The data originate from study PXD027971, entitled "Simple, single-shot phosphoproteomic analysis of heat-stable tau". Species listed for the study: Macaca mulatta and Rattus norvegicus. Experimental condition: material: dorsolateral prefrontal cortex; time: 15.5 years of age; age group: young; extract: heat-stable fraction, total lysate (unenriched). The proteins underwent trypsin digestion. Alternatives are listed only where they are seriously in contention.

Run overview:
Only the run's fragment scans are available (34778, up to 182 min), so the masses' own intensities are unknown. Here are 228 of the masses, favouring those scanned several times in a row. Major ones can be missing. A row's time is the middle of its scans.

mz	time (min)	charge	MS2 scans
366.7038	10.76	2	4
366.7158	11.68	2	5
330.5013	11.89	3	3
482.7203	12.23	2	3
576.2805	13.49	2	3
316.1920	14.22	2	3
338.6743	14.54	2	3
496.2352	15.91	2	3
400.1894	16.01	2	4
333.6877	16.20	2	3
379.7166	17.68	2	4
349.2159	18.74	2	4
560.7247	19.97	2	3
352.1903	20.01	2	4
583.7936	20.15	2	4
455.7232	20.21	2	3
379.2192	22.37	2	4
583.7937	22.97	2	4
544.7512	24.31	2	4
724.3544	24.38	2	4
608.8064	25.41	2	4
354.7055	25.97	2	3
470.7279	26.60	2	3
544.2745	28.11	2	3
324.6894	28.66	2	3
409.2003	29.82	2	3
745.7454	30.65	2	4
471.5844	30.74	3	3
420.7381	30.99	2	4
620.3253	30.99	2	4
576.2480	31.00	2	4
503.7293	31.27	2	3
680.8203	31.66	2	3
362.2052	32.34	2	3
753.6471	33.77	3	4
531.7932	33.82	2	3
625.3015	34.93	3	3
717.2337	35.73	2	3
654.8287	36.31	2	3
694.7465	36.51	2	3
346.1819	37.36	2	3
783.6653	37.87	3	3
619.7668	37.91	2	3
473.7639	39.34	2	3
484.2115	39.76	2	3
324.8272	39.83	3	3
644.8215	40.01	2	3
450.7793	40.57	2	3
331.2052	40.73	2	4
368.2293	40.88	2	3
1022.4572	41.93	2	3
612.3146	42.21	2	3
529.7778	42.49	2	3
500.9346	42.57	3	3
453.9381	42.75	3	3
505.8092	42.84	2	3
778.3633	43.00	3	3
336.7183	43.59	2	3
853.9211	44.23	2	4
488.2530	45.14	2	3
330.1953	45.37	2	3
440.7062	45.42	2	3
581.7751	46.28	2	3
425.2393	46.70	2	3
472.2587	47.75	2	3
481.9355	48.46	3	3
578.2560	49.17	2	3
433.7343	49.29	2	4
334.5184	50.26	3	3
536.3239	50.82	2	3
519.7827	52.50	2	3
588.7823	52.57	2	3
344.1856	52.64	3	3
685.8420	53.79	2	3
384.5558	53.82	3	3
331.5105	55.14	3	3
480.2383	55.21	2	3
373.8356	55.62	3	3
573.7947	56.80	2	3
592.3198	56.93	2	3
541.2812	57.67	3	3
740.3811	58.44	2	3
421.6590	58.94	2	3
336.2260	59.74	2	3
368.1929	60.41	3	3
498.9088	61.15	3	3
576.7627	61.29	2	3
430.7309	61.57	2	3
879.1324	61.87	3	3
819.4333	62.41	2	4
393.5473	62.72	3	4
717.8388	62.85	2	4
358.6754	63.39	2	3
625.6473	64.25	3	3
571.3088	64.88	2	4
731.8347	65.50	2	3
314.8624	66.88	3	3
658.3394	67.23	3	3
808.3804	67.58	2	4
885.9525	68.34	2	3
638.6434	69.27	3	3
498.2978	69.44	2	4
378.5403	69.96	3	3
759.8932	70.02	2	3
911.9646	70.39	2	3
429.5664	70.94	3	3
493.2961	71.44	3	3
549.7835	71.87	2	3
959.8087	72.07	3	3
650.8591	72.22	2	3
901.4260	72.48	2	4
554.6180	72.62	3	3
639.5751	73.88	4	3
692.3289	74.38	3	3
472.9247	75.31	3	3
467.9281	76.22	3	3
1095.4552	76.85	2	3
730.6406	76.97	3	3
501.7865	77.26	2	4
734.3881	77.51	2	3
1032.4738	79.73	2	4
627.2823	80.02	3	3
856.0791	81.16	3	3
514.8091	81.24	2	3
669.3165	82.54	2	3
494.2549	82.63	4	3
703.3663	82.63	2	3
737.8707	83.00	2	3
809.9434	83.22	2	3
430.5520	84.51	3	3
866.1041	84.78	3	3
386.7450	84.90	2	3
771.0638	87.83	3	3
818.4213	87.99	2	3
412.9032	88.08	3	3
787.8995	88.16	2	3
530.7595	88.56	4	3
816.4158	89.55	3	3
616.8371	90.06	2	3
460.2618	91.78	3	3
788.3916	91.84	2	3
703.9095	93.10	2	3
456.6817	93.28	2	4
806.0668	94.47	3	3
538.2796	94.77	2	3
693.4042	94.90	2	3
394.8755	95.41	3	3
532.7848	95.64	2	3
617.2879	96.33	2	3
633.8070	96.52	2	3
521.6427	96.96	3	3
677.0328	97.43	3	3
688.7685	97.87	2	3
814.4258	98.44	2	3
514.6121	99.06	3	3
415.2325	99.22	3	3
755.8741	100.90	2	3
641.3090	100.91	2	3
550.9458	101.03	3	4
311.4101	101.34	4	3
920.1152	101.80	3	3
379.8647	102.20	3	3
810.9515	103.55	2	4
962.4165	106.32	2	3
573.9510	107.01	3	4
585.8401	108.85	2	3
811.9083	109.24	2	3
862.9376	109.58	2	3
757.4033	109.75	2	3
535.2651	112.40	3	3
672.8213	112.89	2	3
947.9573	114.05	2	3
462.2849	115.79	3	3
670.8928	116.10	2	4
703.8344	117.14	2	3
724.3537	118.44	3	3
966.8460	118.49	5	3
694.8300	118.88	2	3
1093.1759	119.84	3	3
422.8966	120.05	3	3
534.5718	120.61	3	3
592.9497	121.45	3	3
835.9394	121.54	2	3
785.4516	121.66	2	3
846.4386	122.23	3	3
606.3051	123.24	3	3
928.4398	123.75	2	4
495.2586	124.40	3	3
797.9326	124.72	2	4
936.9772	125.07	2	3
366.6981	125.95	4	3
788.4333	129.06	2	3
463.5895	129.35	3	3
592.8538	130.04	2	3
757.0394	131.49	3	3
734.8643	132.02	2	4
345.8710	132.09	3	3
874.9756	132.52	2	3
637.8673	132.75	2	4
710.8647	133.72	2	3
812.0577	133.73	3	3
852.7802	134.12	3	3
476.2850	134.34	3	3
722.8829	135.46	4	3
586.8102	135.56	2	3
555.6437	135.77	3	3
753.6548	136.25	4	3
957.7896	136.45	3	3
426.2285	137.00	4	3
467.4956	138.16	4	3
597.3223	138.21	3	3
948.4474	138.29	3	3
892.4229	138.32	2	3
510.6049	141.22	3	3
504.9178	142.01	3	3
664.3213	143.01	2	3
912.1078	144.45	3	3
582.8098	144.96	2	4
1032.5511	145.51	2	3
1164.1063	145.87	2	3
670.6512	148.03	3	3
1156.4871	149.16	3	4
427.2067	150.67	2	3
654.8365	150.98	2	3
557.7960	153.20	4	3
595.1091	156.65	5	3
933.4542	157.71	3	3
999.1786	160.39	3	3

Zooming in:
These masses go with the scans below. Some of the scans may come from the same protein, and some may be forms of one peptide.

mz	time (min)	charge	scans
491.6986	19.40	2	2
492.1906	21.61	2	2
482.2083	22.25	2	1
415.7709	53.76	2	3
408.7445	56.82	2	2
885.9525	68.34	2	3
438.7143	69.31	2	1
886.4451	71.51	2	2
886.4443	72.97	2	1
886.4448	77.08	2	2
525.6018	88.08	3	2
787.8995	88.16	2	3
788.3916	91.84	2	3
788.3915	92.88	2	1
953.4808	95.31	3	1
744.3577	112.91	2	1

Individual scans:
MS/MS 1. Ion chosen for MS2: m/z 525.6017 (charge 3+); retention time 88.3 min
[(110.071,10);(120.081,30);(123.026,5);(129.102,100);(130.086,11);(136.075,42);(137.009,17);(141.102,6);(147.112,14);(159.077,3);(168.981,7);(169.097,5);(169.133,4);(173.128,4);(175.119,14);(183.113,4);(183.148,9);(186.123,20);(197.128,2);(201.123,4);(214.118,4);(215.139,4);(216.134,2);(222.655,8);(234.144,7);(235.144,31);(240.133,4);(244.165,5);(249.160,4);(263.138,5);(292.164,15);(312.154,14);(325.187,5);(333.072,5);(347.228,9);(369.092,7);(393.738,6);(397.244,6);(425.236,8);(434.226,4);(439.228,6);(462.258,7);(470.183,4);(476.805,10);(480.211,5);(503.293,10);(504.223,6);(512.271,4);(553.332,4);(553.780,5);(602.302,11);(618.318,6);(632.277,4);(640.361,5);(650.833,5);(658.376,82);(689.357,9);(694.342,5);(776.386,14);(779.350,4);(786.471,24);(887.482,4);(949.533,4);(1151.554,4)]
Ion assignments:
175.119,y1 +R
503.293,y4 +QVT
618.318,y5 +D
689.357,y6 +A
776.386,y7 +S
1151.554,y10 +NNF
214.118,b2 +NV
186.123,a2
120.081,imm F
Best candidate: NVPLNNFSADQVTR
Confidence: almost certain
Could also be: none

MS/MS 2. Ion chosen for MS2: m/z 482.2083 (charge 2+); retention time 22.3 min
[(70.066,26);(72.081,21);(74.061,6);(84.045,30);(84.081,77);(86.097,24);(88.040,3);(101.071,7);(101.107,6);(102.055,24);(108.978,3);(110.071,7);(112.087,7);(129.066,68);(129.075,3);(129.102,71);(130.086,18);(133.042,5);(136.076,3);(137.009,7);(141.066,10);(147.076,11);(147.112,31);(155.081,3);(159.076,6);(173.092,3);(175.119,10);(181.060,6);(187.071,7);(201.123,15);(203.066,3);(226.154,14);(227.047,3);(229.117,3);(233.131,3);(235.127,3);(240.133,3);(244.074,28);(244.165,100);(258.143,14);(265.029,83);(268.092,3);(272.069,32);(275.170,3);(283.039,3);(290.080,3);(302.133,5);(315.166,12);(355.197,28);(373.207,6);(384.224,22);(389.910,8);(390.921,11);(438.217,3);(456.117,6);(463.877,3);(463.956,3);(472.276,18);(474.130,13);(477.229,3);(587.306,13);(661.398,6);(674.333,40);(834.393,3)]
Ion assignments:
147.112,y1 +K
244.165,y2 +P
373.207,y3 +Q[Deamidated]
472.276,y4 +V
587.306,y5 +D
674.333,y6 +S
290.080,b2 +EC[Carbamidomethyl]
129.102,y1-H2O
130.086,y1-NH3
226.154,y2-H2O
355.197,y3-H2O
272.069,b2-H2O
474.130,b4-H2O
102.055,a1
302.133,internal SDV
70.066,imm P
72.081,imm V
84.045,imm E-H2O
84.081,imm K-NH3
88.040,imm D
101.107,imm K
133.042,imm C(cam)
Best candidate: EC[Carbamidomethyl]SDVQ[Deamidated]PK
Confidence: almost certain
Could also be: none

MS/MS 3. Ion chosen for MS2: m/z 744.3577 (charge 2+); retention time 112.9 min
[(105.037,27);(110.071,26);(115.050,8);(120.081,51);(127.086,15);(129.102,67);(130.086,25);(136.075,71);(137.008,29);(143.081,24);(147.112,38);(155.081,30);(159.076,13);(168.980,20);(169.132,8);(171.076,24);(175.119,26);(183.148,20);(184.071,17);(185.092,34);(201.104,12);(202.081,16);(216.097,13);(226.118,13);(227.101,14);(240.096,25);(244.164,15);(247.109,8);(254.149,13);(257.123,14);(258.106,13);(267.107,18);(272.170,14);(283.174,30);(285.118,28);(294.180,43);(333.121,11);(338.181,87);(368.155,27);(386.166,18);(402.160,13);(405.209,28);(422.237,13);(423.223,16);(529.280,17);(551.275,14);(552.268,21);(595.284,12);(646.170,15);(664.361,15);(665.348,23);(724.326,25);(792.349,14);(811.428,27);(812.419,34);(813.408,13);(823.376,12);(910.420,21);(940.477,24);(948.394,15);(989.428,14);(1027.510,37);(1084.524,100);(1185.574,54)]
Ion assignments:
147.112,y1 +K
294.180,y2 +F
423.223,y3 +Q[Deamidated]
552.268,y4 +E
665.348,y5 +L
812.419,y6 +F
940.477,y7 +Q
1027.510,y8 +S
1084.524,y9 +G
1185.574,y10 +T
115.050,b2 +GG
202.081,b3 +S
129.102,y1-H2O
130.086,y1-NH3
405.209,y3-H2O
184.071,b3-H2O
285.118,b4-H2O
386.166,b5-H2O
120.081,imm F
Best candidate: GGSTTGSQFLEQ[Deamidated]FK
Confidence: more likely than not
Could also be: GGSTTGSQ[Deamidated]FLEQFK (less likely)

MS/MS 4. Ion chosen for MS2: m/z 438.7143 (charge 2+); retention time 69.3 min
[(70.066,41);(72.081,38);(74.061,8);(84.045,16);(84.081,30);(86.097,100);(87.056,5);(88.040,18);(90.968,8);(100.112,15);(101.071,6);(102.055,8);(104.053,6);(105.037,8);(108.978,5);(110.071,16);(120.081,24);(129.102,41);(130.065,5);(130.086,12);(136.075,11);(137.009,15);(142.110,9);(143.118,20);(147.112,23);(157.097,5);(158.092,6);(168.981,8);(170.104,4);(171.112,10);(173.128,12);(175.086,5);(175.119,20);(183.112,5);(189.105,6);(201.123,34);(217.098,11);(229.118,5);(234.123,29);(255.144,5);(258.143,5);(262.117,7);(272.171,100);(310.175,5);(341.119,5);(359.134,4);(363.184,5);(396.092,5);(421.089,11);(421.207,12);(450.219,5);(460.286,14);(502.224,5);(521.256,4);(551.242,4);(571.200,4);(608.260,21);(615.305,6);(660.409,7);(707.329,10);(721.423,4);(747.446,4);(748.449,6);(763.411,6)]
Ion assignments:
175.119,y1 +R
272.171,y2 +P
502.224,y4 +DD
615.305,y5 +L
262.117,b2 +NF
158.092,y1-NH3
255.144,y2-NH3
87.056,a1
234.123,a2
70.066,imm P
86.097,imm L/I
88.040,imm D
120.081,imm F
Best candidate: NFLDDPR
Confidence: highly likely
Could also be: none

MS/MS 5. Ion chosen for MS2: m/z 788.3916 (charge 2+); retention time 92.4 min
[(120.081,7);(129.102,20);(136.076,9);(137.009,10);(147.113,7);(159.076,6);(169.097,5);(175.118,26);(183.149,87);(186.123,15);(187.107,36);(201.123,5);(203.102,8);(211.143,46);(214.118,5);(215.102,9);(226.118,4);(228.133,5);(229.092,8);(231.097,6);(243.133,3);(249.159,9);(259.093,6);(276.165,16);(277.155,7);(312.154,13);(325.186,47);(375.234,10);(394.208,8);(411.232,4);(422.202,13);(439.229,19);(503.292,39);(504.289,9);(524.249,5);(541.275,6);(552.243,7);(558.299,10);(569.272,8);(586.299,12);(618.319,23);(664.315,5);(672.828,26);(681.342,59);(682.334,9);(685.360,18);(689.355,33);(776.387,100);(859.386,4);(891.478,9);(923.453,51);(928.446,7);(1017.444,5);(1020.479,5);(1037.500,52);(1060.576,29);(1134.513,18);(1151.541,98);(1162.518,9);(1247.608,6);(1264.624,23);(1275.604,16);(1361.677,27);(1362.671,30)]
Against scan 1, this peptide measures about 0.99 Da heavier. Shared peaks include scan 1's y1, y4, y5, y6, y7 and y10. Shifted by that mass: that scan's b2 to 215.102.
Ion assignments:
175.118,y1 +R
276.165,y2 +T
375.234,y3 +V
503.292,y4 +Q
618.319,y5 +D
689.355,y6 +A
776.387,y7 +S
923.453,y8 +F
1037.500,y9 +N
1151.541,y10 +N
1264.624,y11 +L
1361.677,y12 +P
681.342,y12++
215.102,b2 +N[Deamidated]V
312.154,b3 +P
1020.479,y9-NH3
1134.513,y10-NH3
1247.608,y11-NH3
672.828,y12-NH3++
187.107,a2
159.076,internal SA
183.149,internal PL-CO
201.123,internal VT
211.143,internal PL
228.133,internal LN
229.092,internal NN
325.186,internal PLN
439.229,internal PLNN
586.299,internal PLNNF
120.081,imm F
1362.671,y12 isotope
Best candidate: N[Deamidated]VPLNNFSADQVTR
Confidence: highly likely
Could also be: none

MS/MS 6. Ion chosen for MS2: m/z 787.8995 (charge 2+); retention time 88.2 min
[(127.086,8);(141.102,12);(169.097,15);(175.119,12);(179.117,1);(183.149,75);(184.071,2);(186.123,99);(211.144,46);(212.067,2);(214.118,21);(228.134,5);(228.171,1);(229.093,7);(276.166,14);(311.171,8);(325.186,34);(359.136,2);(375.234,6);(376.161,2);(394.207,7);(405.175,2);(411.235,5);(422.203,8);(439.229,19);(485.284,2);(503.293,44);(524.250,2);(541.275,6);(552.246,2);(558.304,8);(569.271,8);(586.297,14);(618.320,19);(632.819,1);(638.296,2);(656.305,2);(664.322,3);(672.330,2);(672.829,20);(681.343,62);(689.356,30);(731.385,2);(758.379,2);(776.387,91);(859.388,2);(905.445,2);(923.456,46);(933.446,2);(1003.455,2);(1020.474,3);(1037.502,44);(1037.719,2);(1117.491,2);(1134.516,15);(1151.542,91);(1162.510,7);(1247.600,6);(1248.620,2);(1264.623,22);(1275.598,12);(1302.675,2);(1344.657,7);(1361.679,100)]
The same neutral mass as scan 1, in a different charge state and at about the same time. Shared peaks include scan 1's b2, y1, y4, y5, y6, y7 and y10.
Ion assignments:
175.119,y1 +R
276.166,y2 +T
375.234,y3 +V
503.293,y4 +Q
618.320,y5 +D
689.356,y6 +A
776.387,y7 +S
923.456,y8 +F
1037.502,y9 +N
1151.542,y10 +N
1264.623,y11 +L
632.819,y11++
1361.679,y12 +P
681.343,y12++
214.118,b2 +NV
311.171,b3 +P
485.284,y4-H2O
672.330,y6-NH3
758.379,y7-H2O
905.445,y8-H2O
1020.474,y9-NH3
1134.516,y10-NH3
1247.600,y11-NH3
1344.657,y12-NH3
672.829,y12-NH3++
186.123,a2
183.149,internal PL-CO
211.144,internal PL
228.134,internal LN
229.093,internal NN
325.186,internal PLN
376.161,internal NNF
439.229,internal PLNN
586.297,internal PLNNF
Best candidate: NVPLNNFSADQVTR
Confidence: almost certain
Could also be: none

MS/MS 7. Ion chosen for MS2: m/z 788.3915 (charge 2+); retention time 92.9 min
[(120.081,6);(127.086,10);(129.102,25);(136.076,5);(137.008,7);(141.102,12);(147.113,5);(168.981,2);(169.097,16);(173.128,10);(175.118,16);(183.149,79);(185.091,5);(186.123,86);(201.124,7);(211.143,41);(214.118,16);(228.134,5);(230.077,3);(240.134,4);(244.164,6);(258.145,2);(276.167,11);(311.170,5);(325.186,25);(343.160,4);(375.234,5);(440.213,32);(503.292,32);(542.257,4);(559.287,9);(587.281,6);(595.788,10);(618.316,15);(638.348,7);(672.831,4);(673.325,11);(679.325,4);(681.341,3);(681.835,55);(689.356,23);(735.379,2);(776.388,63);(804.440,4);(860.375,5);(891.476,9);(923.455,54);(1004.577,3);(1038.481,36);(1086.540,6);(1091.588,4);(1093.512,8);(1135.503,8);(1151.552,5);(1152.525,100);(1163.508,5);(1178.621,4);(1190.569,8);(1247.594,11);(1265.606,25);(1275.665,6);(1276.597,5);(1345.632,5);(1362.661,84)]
Same precursor as scan 5. A modification may sit on another residue here, which would move the fragments between the two sites. The peaks in common include that scan's y1, y2, y3, y4, y5, y6, y7 and y8.
Ion assignments:
175.118,y1 +R
276.167,y2 +T
375.234,y3 +V
503.292,y4 +Q
618.316,y5 +D
689.356,y6 +A
776.388,y7 +S
923.455,y8 +F
1038.481,y9 +N[Deamidated]
1152.525,y10 +N
1265.606,y11 +L
1362.661,y12 +P
681.835,y12++
214.118,b2 +NV
311.170,b3 +P
1135.503,y10-NH3
1247.594,y11-H2O
1345.632,y12-NH3
672.831,y12-H2O++
673.325,y12-NH3++
186.123,a2
173.128,internal VT-CO
183.149,internal PL-CO
201.124,internal VT
211.143,internal PL
228.134,internal LN
230.077,internal NN[Deamidated]
325.186,internal PLN
343.160,internal LNN[Deamidated]
440.213,internal PLNN[Deamidated]
587.281,internal PLNN[Deamidated]F
120.081,imm F
Best candidate: NVPLNN[Deamidated]FSADQVTR
Confidence: almost certain
Could also be: none

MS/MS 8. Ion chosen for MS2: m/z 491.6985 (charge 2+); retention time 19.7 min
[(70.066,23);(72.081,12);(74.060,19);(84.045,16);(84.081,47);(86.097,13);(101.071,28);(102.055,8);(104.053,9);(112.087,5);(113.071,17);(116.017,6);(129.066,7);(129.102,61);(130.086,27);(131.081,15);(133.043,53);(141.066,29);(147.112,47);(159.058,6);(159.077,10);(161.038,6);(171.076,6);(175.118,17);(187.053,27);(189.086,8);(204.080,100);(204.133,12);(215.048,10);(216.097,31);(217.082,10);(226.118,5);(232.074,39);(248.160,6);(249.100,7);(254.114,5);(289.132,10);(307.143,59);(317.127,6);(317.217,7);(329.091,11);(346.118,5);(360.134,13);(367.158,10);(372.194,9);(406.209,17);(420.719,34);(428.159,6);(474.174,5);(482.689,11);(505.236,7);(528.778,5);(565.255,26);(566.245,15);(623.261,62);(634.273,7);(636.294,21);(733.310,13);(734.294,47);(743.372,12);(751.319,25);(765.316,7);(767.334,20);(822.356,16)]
Ion assignments:
147.112,y1 +K
307.143,y2 +C[Carbamidomethyl]
406.209,y3 +V
566.245,y4 +C[Carbamidomethyl]
623.261,y5 +G
751.319,y6 +Q
822.356,y7 +A
232.074,b2 +C[Carbamidomethyl]A
360.134,b3 +Q
129.102,y1-H2O
130.086,y1-NH3
289.132,y2-H2O
734.294,y6-NH3
133.043,a1
204.080,a2
482.689,prec-H2O++
317.127,internal GC[Carbamidomethyl]V
346.118,internal QGC[Carbamidomethyl]
72.081,imm V
84.045,imm Q-NH3
84.081,imm K-NH3
101.071,imm Q
Best candidate: C[Carbamidomethyl]AQGC[Carbamidomethyl]VC[Carbamidomethyl]K
Confidence: almost certain
Could also be: none

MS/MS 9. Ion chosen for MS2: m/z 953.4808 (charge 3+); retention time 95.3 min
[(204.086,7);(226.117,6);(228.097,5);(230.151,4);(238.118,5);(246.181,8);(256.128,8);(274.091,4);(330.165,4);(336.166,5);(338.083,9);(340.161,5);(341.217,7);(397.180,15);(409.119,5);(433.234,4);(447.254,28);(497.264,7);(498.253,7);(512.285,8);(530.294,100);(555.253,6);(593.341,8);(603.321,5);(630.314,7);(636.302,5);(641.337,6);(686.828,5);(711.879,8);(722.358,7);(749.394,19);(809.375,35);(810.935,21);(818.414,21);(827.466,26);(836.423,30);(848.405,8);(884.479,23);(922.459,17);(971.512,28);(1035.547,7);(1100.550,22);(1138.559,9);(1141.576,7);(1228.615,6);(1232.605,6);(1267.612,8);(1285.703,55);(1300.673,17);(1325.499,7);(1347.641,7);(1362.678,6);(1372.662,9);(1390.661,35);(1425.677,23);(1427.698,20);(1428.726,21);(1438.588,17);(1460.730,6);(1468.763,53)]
Ion assignments:
433.234,y4
530.294,y5 +P
827.466,y8 +PSL
884.479,y9 +G
971.512,y10 +S
1100.550,y11 +E
1300.673,y13 +SL
1468.763,y15 +PA
340.161,b3 +TTH
636.302,b7
749.394,b8 +L
836.423,b9 +S
1232.605,b14
1390.661,b16 +SA
512.285,y5-H2O
1138.559,y25-H2O++
818.414,b9-H2O
1372.662,b16-H2O
686.828,b16-H2O++
1347.641,b30-H2O++
1362.678,a16
226.117,internal PAG
238.118,internal SAP-H2O
256.128,internal SAP
330.165,internal SLE
336.166,internal THP
397.180,internal PGGGQ
498.253,internal PASLE
Best candidate: TTHPAGALSPGGGQSAPASLESGPSLPGTQK
Confidence: highly likely
Could also be: none

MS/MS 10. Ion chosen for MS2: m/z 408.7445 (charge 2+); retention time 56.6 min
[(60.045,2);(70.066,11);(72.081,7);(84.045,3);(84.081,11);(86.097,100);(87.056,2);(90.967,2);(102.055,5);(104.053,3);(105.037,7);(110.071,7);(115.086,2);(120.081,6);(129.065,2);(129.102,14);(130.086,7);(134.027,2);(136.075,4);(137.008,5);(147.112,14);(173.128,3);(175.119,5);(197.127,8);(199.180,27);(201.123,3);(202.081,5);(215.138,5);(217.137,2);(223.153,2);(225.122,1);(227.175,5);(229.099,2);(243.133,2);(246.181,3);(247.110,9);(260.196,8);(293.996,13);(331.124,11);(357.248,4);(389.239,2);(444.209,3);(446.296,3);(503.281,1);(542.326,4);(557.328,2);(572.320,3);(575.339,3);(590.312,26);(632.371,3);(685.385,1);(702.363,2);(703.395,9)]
Ion assignments:
147.112,y1 +K
260.196,y2 +L
389.239,y3 +E
503.281,y4 +N
590.312,y5 +S
703.395,y6 +L
227.175,b2 +LL
129.102,y1-H2O
130.086,y1-NH3
685.385,y6-H2O
199.180,a2
173.128,internal LS-CO
201.123,internal LS
202.081,internal SN
215.138,internal EL-CO
225.122,internal EL-H2O
243.133,internal EL
331.124,internal SNE
444.209,internal LSNE
60.045,imm S
84.045,imm E-H2O
84.081,imm K-NH3
86.097,imm L/I
87.056,imm N
102.055,imm E
Best candidate: LLSNELK
Confidence: almost certain
Could also be: none

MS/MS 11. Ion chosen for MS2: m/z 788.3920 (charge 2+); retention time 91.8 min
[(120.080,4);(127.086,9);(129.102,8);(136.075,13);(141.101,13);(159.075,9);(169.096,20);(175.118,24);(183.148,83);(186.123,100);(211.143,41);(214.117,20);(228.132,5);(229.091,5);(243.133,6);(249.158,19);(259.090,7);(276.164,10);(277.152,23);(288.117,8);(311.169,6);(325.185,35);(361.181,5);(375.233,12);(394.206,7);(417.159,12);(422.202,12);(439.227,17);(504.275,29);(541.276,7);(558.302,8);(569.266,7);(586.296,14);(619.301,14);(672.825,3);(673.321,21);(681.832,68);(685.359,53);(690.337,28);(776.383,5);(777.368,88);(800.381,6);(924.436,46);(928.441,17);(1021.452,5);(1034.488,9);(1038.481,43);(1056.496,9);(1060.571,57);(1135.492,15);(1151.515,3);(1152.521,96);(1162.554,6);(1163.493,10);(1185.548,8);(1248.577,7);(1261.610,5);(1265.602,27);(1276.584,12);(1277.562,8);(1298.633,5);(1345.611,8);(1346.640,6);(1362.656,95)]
Same precursor as scan 5. A modification may sit on another residue here, which would move the fragments between the two sites. Recurring here: that scan's y1, y2 and y3.
Ion assignments:
175.118,y1 +R
276.164,y2 +T
375.233,y3 +V
504.275,y4 +Q[Deamidated]
619.301,y5 +D
690.337,y6 +A
777.368,y7 +S
924.436,y8 +F
1038.481,y9 +N
1152.521,y10 +N
1265.602,y11 +L
1362.656,y12 +P
681.832,y12++
214.117,b2 +NV
311.169,b3 +P
1021.452,y9-NH3
1135.492,y10-NH3
1248.577,y11-NH3
672.825,y12-H2O++
186.123,a2
159.075,internal SA
183.148,internal PL-CO
211.143,internal PL
228.132,internal LN
229.091,internal NN
325.185,internal PLN
439.227,internal PLNN
586.296,internal PLNNF
120.080,imm F
Best candidate: NVPLNNFSADQ[Deamidated]VTR
Confidence: almost certain
Could also be: none

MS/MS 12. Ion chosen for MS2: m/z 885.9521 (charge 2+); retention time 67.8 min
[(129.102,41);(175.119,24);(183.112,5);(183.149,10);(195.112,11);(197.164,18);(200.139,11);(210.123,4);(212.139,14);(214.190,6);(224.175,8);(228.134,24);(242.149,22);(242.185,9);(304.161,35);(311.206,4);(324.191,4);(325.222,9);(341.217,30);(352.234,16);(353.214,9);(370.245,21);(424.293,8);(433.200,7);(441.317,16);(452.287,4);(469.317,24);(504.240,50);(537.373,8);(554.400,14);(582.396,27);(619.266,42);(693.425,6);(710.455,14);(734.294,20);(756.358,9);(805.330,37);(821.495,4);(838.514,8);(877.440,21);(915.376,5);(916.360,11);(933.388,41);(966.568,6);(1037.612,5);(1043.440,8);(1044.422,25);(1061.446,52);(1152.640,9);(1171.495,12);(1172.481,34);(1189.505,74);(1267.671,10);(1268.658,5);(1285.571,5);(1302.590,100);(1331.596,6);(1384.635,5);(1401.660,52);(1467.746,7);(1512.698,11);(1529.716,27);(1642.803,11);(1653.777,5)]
Ion assignments:
175.119,y1 +R
304.161,y2 +E
433.200,y3 +E
504.240,y4 +A
619.266,y5 +D
734.294,y6 +D
805.330,y7 +A
933.388,y8 +Q
1061.446,y9 +Q
1189.505,y10 +Q
1302.590,y11 +L
1401.660,y12 +V
1529.716,y13 +Q
1642.803,y14 +I
242.185,b2 +KI
370.245,b3 +Q
469.317,b4 +V
582.396,b5 +L
710.455,b6 +Q
838.514,b7 +Q
966.568,b8 +Q
1037.612,b9 +A
1152.640,b10 +D
1267.671,b11 +D
1467.746,b13 +AE
915.376,y8-H2O
916.360,y8-NH3
1043.440,y9-H2O
1044.422,y9-NH3
1171.495,y10-H2O
1172.481,y10-NH3
1285.571,y11-NH3
1384.635,y12-NH3
1512.698,y13-NH3
756.358,y13-H2O++
224.175,b2-H2O
352.234,b3-H2O
353.214,b3-NH3
452.287,b4-NH3
693.425,b6-NH3
821.495,b7-NH3
214.190,a2
441.317,a4
554.400,a5
877.440,prec-NH3++
200.139,internal QV-CO
228.134,internal QV
242.149,internal IQ
341.217,internal IQV
Best candidate: KIQVLQQQADDAEER
Confidence: almost certain
Could also be: none

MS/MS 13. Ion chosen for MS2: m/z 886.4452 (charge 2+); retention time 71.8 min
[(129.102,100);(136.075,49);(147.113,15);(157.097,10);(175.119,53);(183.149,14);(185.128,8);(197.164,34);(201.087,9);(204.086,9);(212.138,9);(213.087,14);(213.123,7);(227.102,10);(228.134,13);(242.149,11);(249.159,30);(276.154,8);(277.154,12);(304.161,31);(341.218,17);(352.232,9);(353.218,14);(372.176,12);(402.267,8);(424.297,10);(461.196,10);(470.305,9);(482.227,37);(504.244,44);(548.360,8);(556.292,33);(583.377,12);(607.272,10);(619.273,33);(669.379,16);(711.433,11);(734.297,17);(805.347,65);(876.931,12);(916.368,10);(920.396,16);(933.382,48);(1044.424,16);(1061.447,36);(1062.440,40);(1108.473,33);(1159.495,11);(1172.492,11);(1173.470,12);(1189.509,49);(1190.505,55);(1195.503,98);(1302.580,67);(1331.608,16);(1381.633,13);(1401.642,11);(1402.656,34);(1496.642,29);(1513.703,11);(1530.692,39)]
Compared with scan 12, this peptide measures about 0.99 Da heavier. Recurring here: scan 12's y5, y6, y7, y8, y9, y10, y11 and y12. Moved by the same mass: scan 12's b4 to 470.305, b5 to 583.377, b6 to 711.433, y13 to 1530.692.
Ion assignments:
175.119,y1 +R
304.161,y2 +E
504.244,y4 +AE
619.273,y5 +D
734.297,y6 +D
805.347,y7 +A
933.382,y8 +Q
1061.447,y9 +Q
1189.509,y10 +Q
1302.580,y11 +L
1401.642,y12 +V
1530.692,y13 +Q[Deamidated]
470.305,b4
583.377,b5 +L
711.433,b6 +Q
916.368,y8-NH3
1044.424,y9-NH3
1172.492,y10-NH3
1513.703,y13-NH3
353.218,b3-H2O
341.218,internal VLQ
1190.505,y10 isotope
Best candidate: KIQ[Deamidated]VLQQQADDAEER
Confidence: more likely than not
Could also be: none

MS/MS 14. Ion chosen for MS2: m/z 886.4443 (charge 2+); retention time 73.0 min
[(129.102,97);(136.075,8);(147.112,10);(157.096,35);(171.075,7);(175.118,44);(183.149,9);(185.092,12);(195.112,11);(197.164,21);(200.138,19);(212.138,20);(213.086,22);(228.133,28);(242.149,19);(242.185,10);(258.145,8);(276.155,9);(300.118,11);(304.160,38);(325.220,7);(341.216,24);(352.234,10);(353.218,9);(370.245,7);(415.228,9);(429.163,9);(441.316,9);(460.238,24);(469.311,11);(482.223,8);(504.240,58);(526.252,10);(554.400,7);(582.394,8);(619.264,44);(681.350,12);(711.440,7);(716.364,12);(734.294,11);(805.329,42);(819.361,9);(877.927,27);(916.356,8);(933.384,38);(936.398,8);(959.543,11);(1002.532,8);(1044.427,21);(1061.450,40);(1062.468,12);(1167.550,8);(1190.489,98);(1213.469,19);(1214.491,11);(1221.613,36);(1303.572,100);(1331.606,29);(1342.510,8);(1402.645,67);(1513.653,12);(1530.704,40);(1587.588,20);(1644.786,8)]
Relative to scan 12, the neutral mass is about 0.98 Da heavier. The peaks in common include scan 12's y1, y2, y4, y5, y6, y7, y8 and y9. Shifted by that mass: that scan's b6 to 711.440, y10 to 1190.489, y11 to 1303.572, y12 to 1402.645, y13 to 1530.704.
Ion assignments:
175.118,y1 +R
304.160,y2 +E
504.240,y4 +AE
619.264,y5 +D
734.294,y6 +D
805.329,y7 +A
933.384,y8 +Q
1061.450,y9 +Q
1190.489,y10 +Q[Deamidated]
1303.572,y11 +L
1402.645,y12 +V
1530.704,y13 +Q
242.185,b2 +KI
370.245,b3 +Q
469.311,b4 +V
582.394,b5 +L
711.440,b6 +Q[Deamidated]
916.356,y8-NH3
1044.427,y9-NH3
1513.653,y13-NH3
352.234,b3-H2O
353.218,b3-NH3
441.316,a4
554.400,a5
877.927,prec-NH3++
200.138,internal QV-CO
228.133,internal QV
242.149,internal IQ
341.216,internal IQV
Best candidate: KIQVLQ[Deamidated]QQADDAEER
Confidence: almost certain
Could also be: none

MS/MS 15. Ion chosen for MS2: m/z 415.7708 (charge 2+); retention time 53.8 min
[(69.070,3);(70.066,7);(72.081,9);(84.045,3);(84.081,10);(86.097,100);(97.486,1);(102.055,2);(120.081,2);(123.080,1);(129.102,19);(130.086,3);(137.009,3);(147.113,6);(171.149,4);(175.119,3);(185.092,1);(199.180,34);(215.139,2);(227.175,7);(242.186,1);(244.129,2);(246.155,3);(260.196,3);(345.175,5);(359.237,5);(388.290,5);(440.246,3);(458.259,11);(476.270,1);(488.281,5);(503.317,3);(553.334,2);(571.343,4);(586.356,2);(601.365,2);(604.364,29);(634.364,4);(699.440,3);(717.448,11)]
Ion assignments:
147.113,y1 +K
260.196,y2 +L
388.290,y3 +K
503.317,y4 +D
604.364,y5 +T
717.448,y6 +L
227.175,b2 +IL
571.343,b5 +TDK
129.102,y1-H2O
130.086,y1-NH3
242.186,y2-H2O
586.356,y5-H2O
699.440,y6-H2O
553.334,b5-H2O
199.180,a2
215.139,internal LT
244.129,internal DK
345.175,internal TDK
458.259,internal LTDK
84.081,imm K-NH3
86.097,imm L/I
Best candidate: ILTDKLK
Confidence: highly likely
Could also be: none

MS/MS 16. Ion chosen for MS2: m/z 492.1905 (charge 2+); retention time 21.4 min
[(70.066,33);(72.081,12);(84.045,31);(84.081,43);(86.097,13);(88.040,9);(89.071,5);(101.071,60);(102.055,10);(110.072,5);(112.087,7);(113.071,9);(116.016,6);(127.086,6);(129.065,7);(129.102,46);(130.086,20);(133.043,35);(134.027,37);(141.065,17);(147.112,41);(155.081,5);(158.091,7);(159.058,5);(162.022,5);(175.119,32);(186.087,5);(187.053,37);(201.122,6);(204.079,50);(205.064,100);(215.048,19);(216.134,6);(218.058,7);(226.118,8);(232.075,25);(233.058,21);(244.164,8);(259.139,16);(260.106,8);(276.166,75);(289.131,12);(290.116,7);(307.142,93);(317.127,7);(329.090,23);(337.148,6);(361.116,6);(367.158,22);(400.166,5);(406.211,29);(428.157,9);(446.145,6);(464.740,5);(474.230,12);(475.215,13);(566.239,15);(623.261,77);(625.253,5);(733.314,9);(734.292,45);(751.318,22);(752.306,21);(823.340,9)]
Relative to scan 8, this peptide measures about 0.98 Da heavier. The peaks in common include that scan's b2, y1, y2, y3, y4 and y5. Moved by the same mass: that scan's b3 to 361.116, y6 to 752.306, y7 to 823.340.
Ion assignments:
147.112,y1 +K
307.142,y2 +C[Carbamidomethyl]
406.211,y3 +V
566.239,y4 +C[Carbamidomethyl]
623.261,y5 +G
752.306,y6 +Q[Deamidated]
823.340,y7 +A
232.075,b2 +C[Carbamidomethyl]A
361.116,b3 +Q[Deamidated]
129.102,y1-H2O
130.086,y1-NH3
289.131,y2-H2O
290.116,y2-NH3
133.043,a1
204.079,a2
317.127,internal GC[Carbamidomethyl]V
72.081,imm V
84.081,imm K-NH3
Best candidate: C[Carbamidomethyl]AQ[Deamidated]GC[Carbamidomethyl]VC[Carbamidomethyl]K
Confidence: highly likely
Could also be: none

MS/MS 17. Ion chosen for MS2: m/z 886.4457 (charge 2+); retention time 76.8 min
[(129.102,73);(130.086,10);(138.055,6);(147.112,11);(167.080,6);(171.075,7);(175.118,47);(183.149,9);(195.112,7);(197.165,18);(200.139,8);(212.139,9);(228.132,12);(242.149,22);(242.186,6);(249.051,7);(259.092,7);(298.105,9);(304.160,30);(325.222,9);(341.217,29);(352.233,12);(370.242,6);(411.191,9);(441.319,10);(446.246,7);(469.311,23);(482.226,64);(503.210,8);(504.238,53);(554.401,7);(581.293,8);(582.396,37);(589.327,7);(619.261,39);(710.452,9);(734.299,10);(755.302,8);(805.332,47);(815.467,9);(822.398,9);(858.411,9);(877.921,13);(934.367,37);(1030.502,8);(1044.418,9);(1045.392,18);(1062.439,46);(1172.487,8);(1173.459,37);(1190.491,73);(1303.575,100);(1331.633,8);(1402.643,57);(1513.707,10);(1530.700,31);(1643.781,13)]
Same precursor as scan 14, but 4 min later. A modification may sit on another residue here, which would move the fragments between the two sites. The peaks in common include that scan's y4, y5, y6, y7, y10, y11, y12 and y13.
Ion assignments:
175.118,y1 +R
304.160,y2 +E
504.238,y4 +AE
619.261,y5 +D
734.299,y6 +D
805.332,y7 +A
934.367,y8 +Q[Deamidated]
1062.439,y9 +Q
1190.491,y10 +Q
1303.575,y11 +L
1402.643,y12 +V
1530.700,y13 +Q
1643.781,y14 +I
822.398,y14++
242.186,b2 +KI
370.242,b3 +Q
469.311,b4 +V
582.396,b5 +L
710.452,b6 +Q
1044.418,y9-H2O
1045.392,y9-NH3
1172.487,y10-H2O
1173.459,y10-NH3
352.233,b3-H2O
441.319,a4
554.401,a5
877.921,prec-NH3++
200.139,internal QV-CO
228.132,internal QV
242.149,internal IQ
259.092,internal EE
341.217,internal IQV
Best candidate: KIQVLQQQ[Deamidated]ADDAEER
Confidence: almost certain
Could also be: none

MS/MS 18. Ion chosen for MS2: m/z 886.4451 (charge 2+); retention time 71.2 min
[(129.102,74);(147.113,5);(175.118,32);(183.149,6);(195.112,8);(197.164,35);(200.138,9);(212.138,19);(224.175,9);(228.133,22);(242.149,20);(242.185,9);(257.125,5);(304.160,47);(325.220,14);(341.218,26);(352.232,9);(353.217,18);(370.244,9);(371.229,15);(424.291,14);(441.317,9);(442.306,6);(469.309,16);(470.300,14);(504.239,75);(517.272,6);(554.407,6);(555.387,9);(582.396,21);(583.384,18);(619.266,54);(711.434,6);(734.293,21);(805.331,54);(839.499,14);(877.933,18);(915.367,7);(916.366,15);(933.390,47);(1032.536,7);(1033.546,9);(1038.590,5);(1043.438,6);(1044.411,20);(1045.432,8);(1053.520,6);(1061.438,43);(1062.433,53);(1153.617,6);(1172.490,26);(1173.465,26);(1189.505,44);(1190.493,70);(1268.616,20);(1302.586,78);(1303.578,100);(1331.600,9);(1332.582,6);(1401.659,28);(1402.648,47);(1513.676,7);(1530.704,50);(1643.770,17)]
The same precursor as scan 17, but 6 min earlier. A modification may sit on another residue here, which would move the fragments between the two sites. Shared peaks include scan 17's y5, y6, y7, y10, y11, y12, y13 and y14.
Ion assignments:
175.118,y1 +R
304.160,y2 +E
504.239,y4 +AE
619.266,y5 +D
734.293,y6 +D
805.331,y7 +A
933.390,y8 +Q
1061.438,y9 +Q
1190.493,y10 +Q[Deamidated]
1303.578,y11 +L
1402.648,y12 +V
1530.704,y13 +Q
1643.770,y14 +I
242.185,b2 +KI
370.244,b3 +Q
469.309,b4 +V
582.396,b5 +L
711.434,b6 +Q[Deamidated]
839.499,b7 +Q
1038.590,b9 +QA
1153.617,b10 +D
915.367,y8-H2O
916.366,y8-NH3
1043.438,y9-H2O
1044.411,y9-NH3
1172.490,y10-H2O
1173.465,y10-NH3
1513.676,y13-NH3
224.175,b2-H2O
352.232,b3-H2O
353.217,b3-NH3
441.317,a4
877.933,prec-NH3++
200.138,internal QV-CO
228.133,internal QV
242.149,internal IQ
257.125,internal QQ
341.218,internal IQV
1062.433,y9 isotope
Best candidate: KIQVLQ[Deamidated]QQADDAEER
Confidence: more likely than not
Could also be: KIQ[Deamidated]VLQQQADDAEER (less likely); KIQVLQQ[Deamidated]QADDAEER (less likely)

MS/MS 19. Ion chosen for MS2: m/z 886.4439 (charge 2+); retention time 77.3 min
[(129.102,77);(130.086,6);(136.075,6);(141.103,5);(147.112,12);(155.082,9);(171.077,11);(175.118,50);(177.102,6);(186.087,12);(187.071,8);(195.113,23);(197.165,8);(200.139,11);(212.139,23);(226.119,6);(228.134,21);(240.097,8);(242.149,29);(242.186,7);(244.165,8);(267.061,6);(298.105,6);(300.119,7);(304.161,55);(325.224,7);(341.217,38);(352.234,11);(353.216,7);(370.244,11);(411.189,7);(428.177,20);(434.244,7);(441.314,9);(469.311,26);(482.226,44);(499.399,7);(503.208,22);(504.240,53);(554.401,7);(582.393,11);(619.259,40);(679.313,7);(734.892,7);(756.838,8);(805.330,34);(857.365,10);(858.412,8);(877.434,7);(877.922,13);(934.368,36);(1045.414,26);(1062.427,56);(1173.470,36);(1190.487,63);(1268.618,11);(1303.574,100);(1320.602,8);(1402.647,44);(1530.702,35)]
The same precursor as scan 14, but 4 min later. A modification may sit on another residue here, which would move the fragments between the two sites. The peaks in common include scan 14's y2, y4, y5, y7, y10, y11, y12 and y13.
Ion assignments:
175.118,y1 +R
304.161,y2 +E
504.240,y4 +AE
619.259,y5 +D
805.330,y7 +AD
934.368,y8 +Q[Deamidated]
1062.427,y9 +Q
1190.487,y10 +Q
1303.574,y11 +L
1402.647,y12 +V
1530.702,y13 +Q
242.186,b2 +KI
370.244,b3 +Q
469.311,b4 +V
582.393,b5 +L
1045.414,y9-NH3
1173.470,y10-NH3
352.234,b3-H2O
353.216,b3-NH3
441.314,a4
554.401,a5
877.434,prec-H2O++
877.922,prec-NH3++
187.071,internal AD
200.139,internal QV-CO
228.134,internal QV
242.149,internal IQ
341.217,internal IQV
Best candidate: KIQVLQQQ[Deamidated]ADDAEER
Confidence: almost certain
Could also be: none

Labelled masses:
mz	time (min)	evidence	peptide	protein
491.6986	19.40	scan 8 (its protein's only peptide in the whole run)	C[Carbamidomethyl]AQGC[Carbamidomethyl]VC[Carbamidomethyl]K	Metallothionein (A0A8J8XCC6) (rests on one peptide)
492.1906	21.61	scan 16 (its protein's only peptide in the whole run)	C[Carbamidomethyl]AQ[Deamidated]GC[Carbamidomethyl]VC[Carbamidomethyl]K	Metallothionein (A0A8J8XCC6) (rests on one peptide)
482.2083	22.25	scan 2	EC[Carbamidomethyl]SDVQ[Deamidated]PK	NDUFA2
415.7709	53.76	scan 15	ILTDKLK	TPM3
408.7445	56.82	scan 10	LLSNELK	TPM3
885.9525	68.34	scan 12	KIQVLQQQADDAEER	TPM3
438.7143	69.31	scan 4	NFLDDPR	CCDC9
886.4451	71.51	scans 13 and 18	KIQ[Deamidated]VLQQQADDAEER (uncertain)	TPM3, if the peptide is right
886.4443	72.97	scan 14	KIQVLQ[Deamidated]QQADDAEER	TPM3
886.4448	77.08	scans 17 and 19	KIQVLQQQ[Deamidated]ADDAEER	TPM3
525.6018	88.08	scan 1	NVPLNNFSADQVTR	NDUFA2
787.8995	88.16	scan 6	NVPLNNFSADQVTR	NDUFA2
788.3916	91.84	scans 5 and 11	NVPLNNFSADQ[Deamidated]VTR	NDUFA2
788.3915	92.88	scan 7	NVPLNN[Deamidated]FSADQVTR	NDUFA2
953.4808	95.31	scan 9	TTHPAGALSPGGGQSAPASLESGPSLPGTQK	CCDC9
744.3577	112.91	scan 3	GGSTTGSQFLEQ[Deamidated]FK (site uncertain)	UBA domain-containing protein (G7MDT8)

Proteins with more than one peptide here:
- Scans 1, 2, 5, 6, 7 and 11: 2 peptides of NADH dehydrogenase [ubiquinone] 1 alpha subcomplex subunit 2 (NDUFA2, H9EV74). These scans cover residues 57-64 and 76-89 of its 99 residues.
- Scans 4 and 9: 2 peptides of Coiled-coil domain containing 9 (CCDC9, A0A5F7ZUE4). These scans cover residues 193-199 and 511-541 of its 585 residues.
- Scans 10, 12, 14, 15, 17, 18 and 19: 3 peptides of Tropomyosin 3 (TPM3, A0A5K1VBZ1). These scans cover residues 13-27, 191-197 and 233-239 of its 247 residues. Scan 13 may belong here too.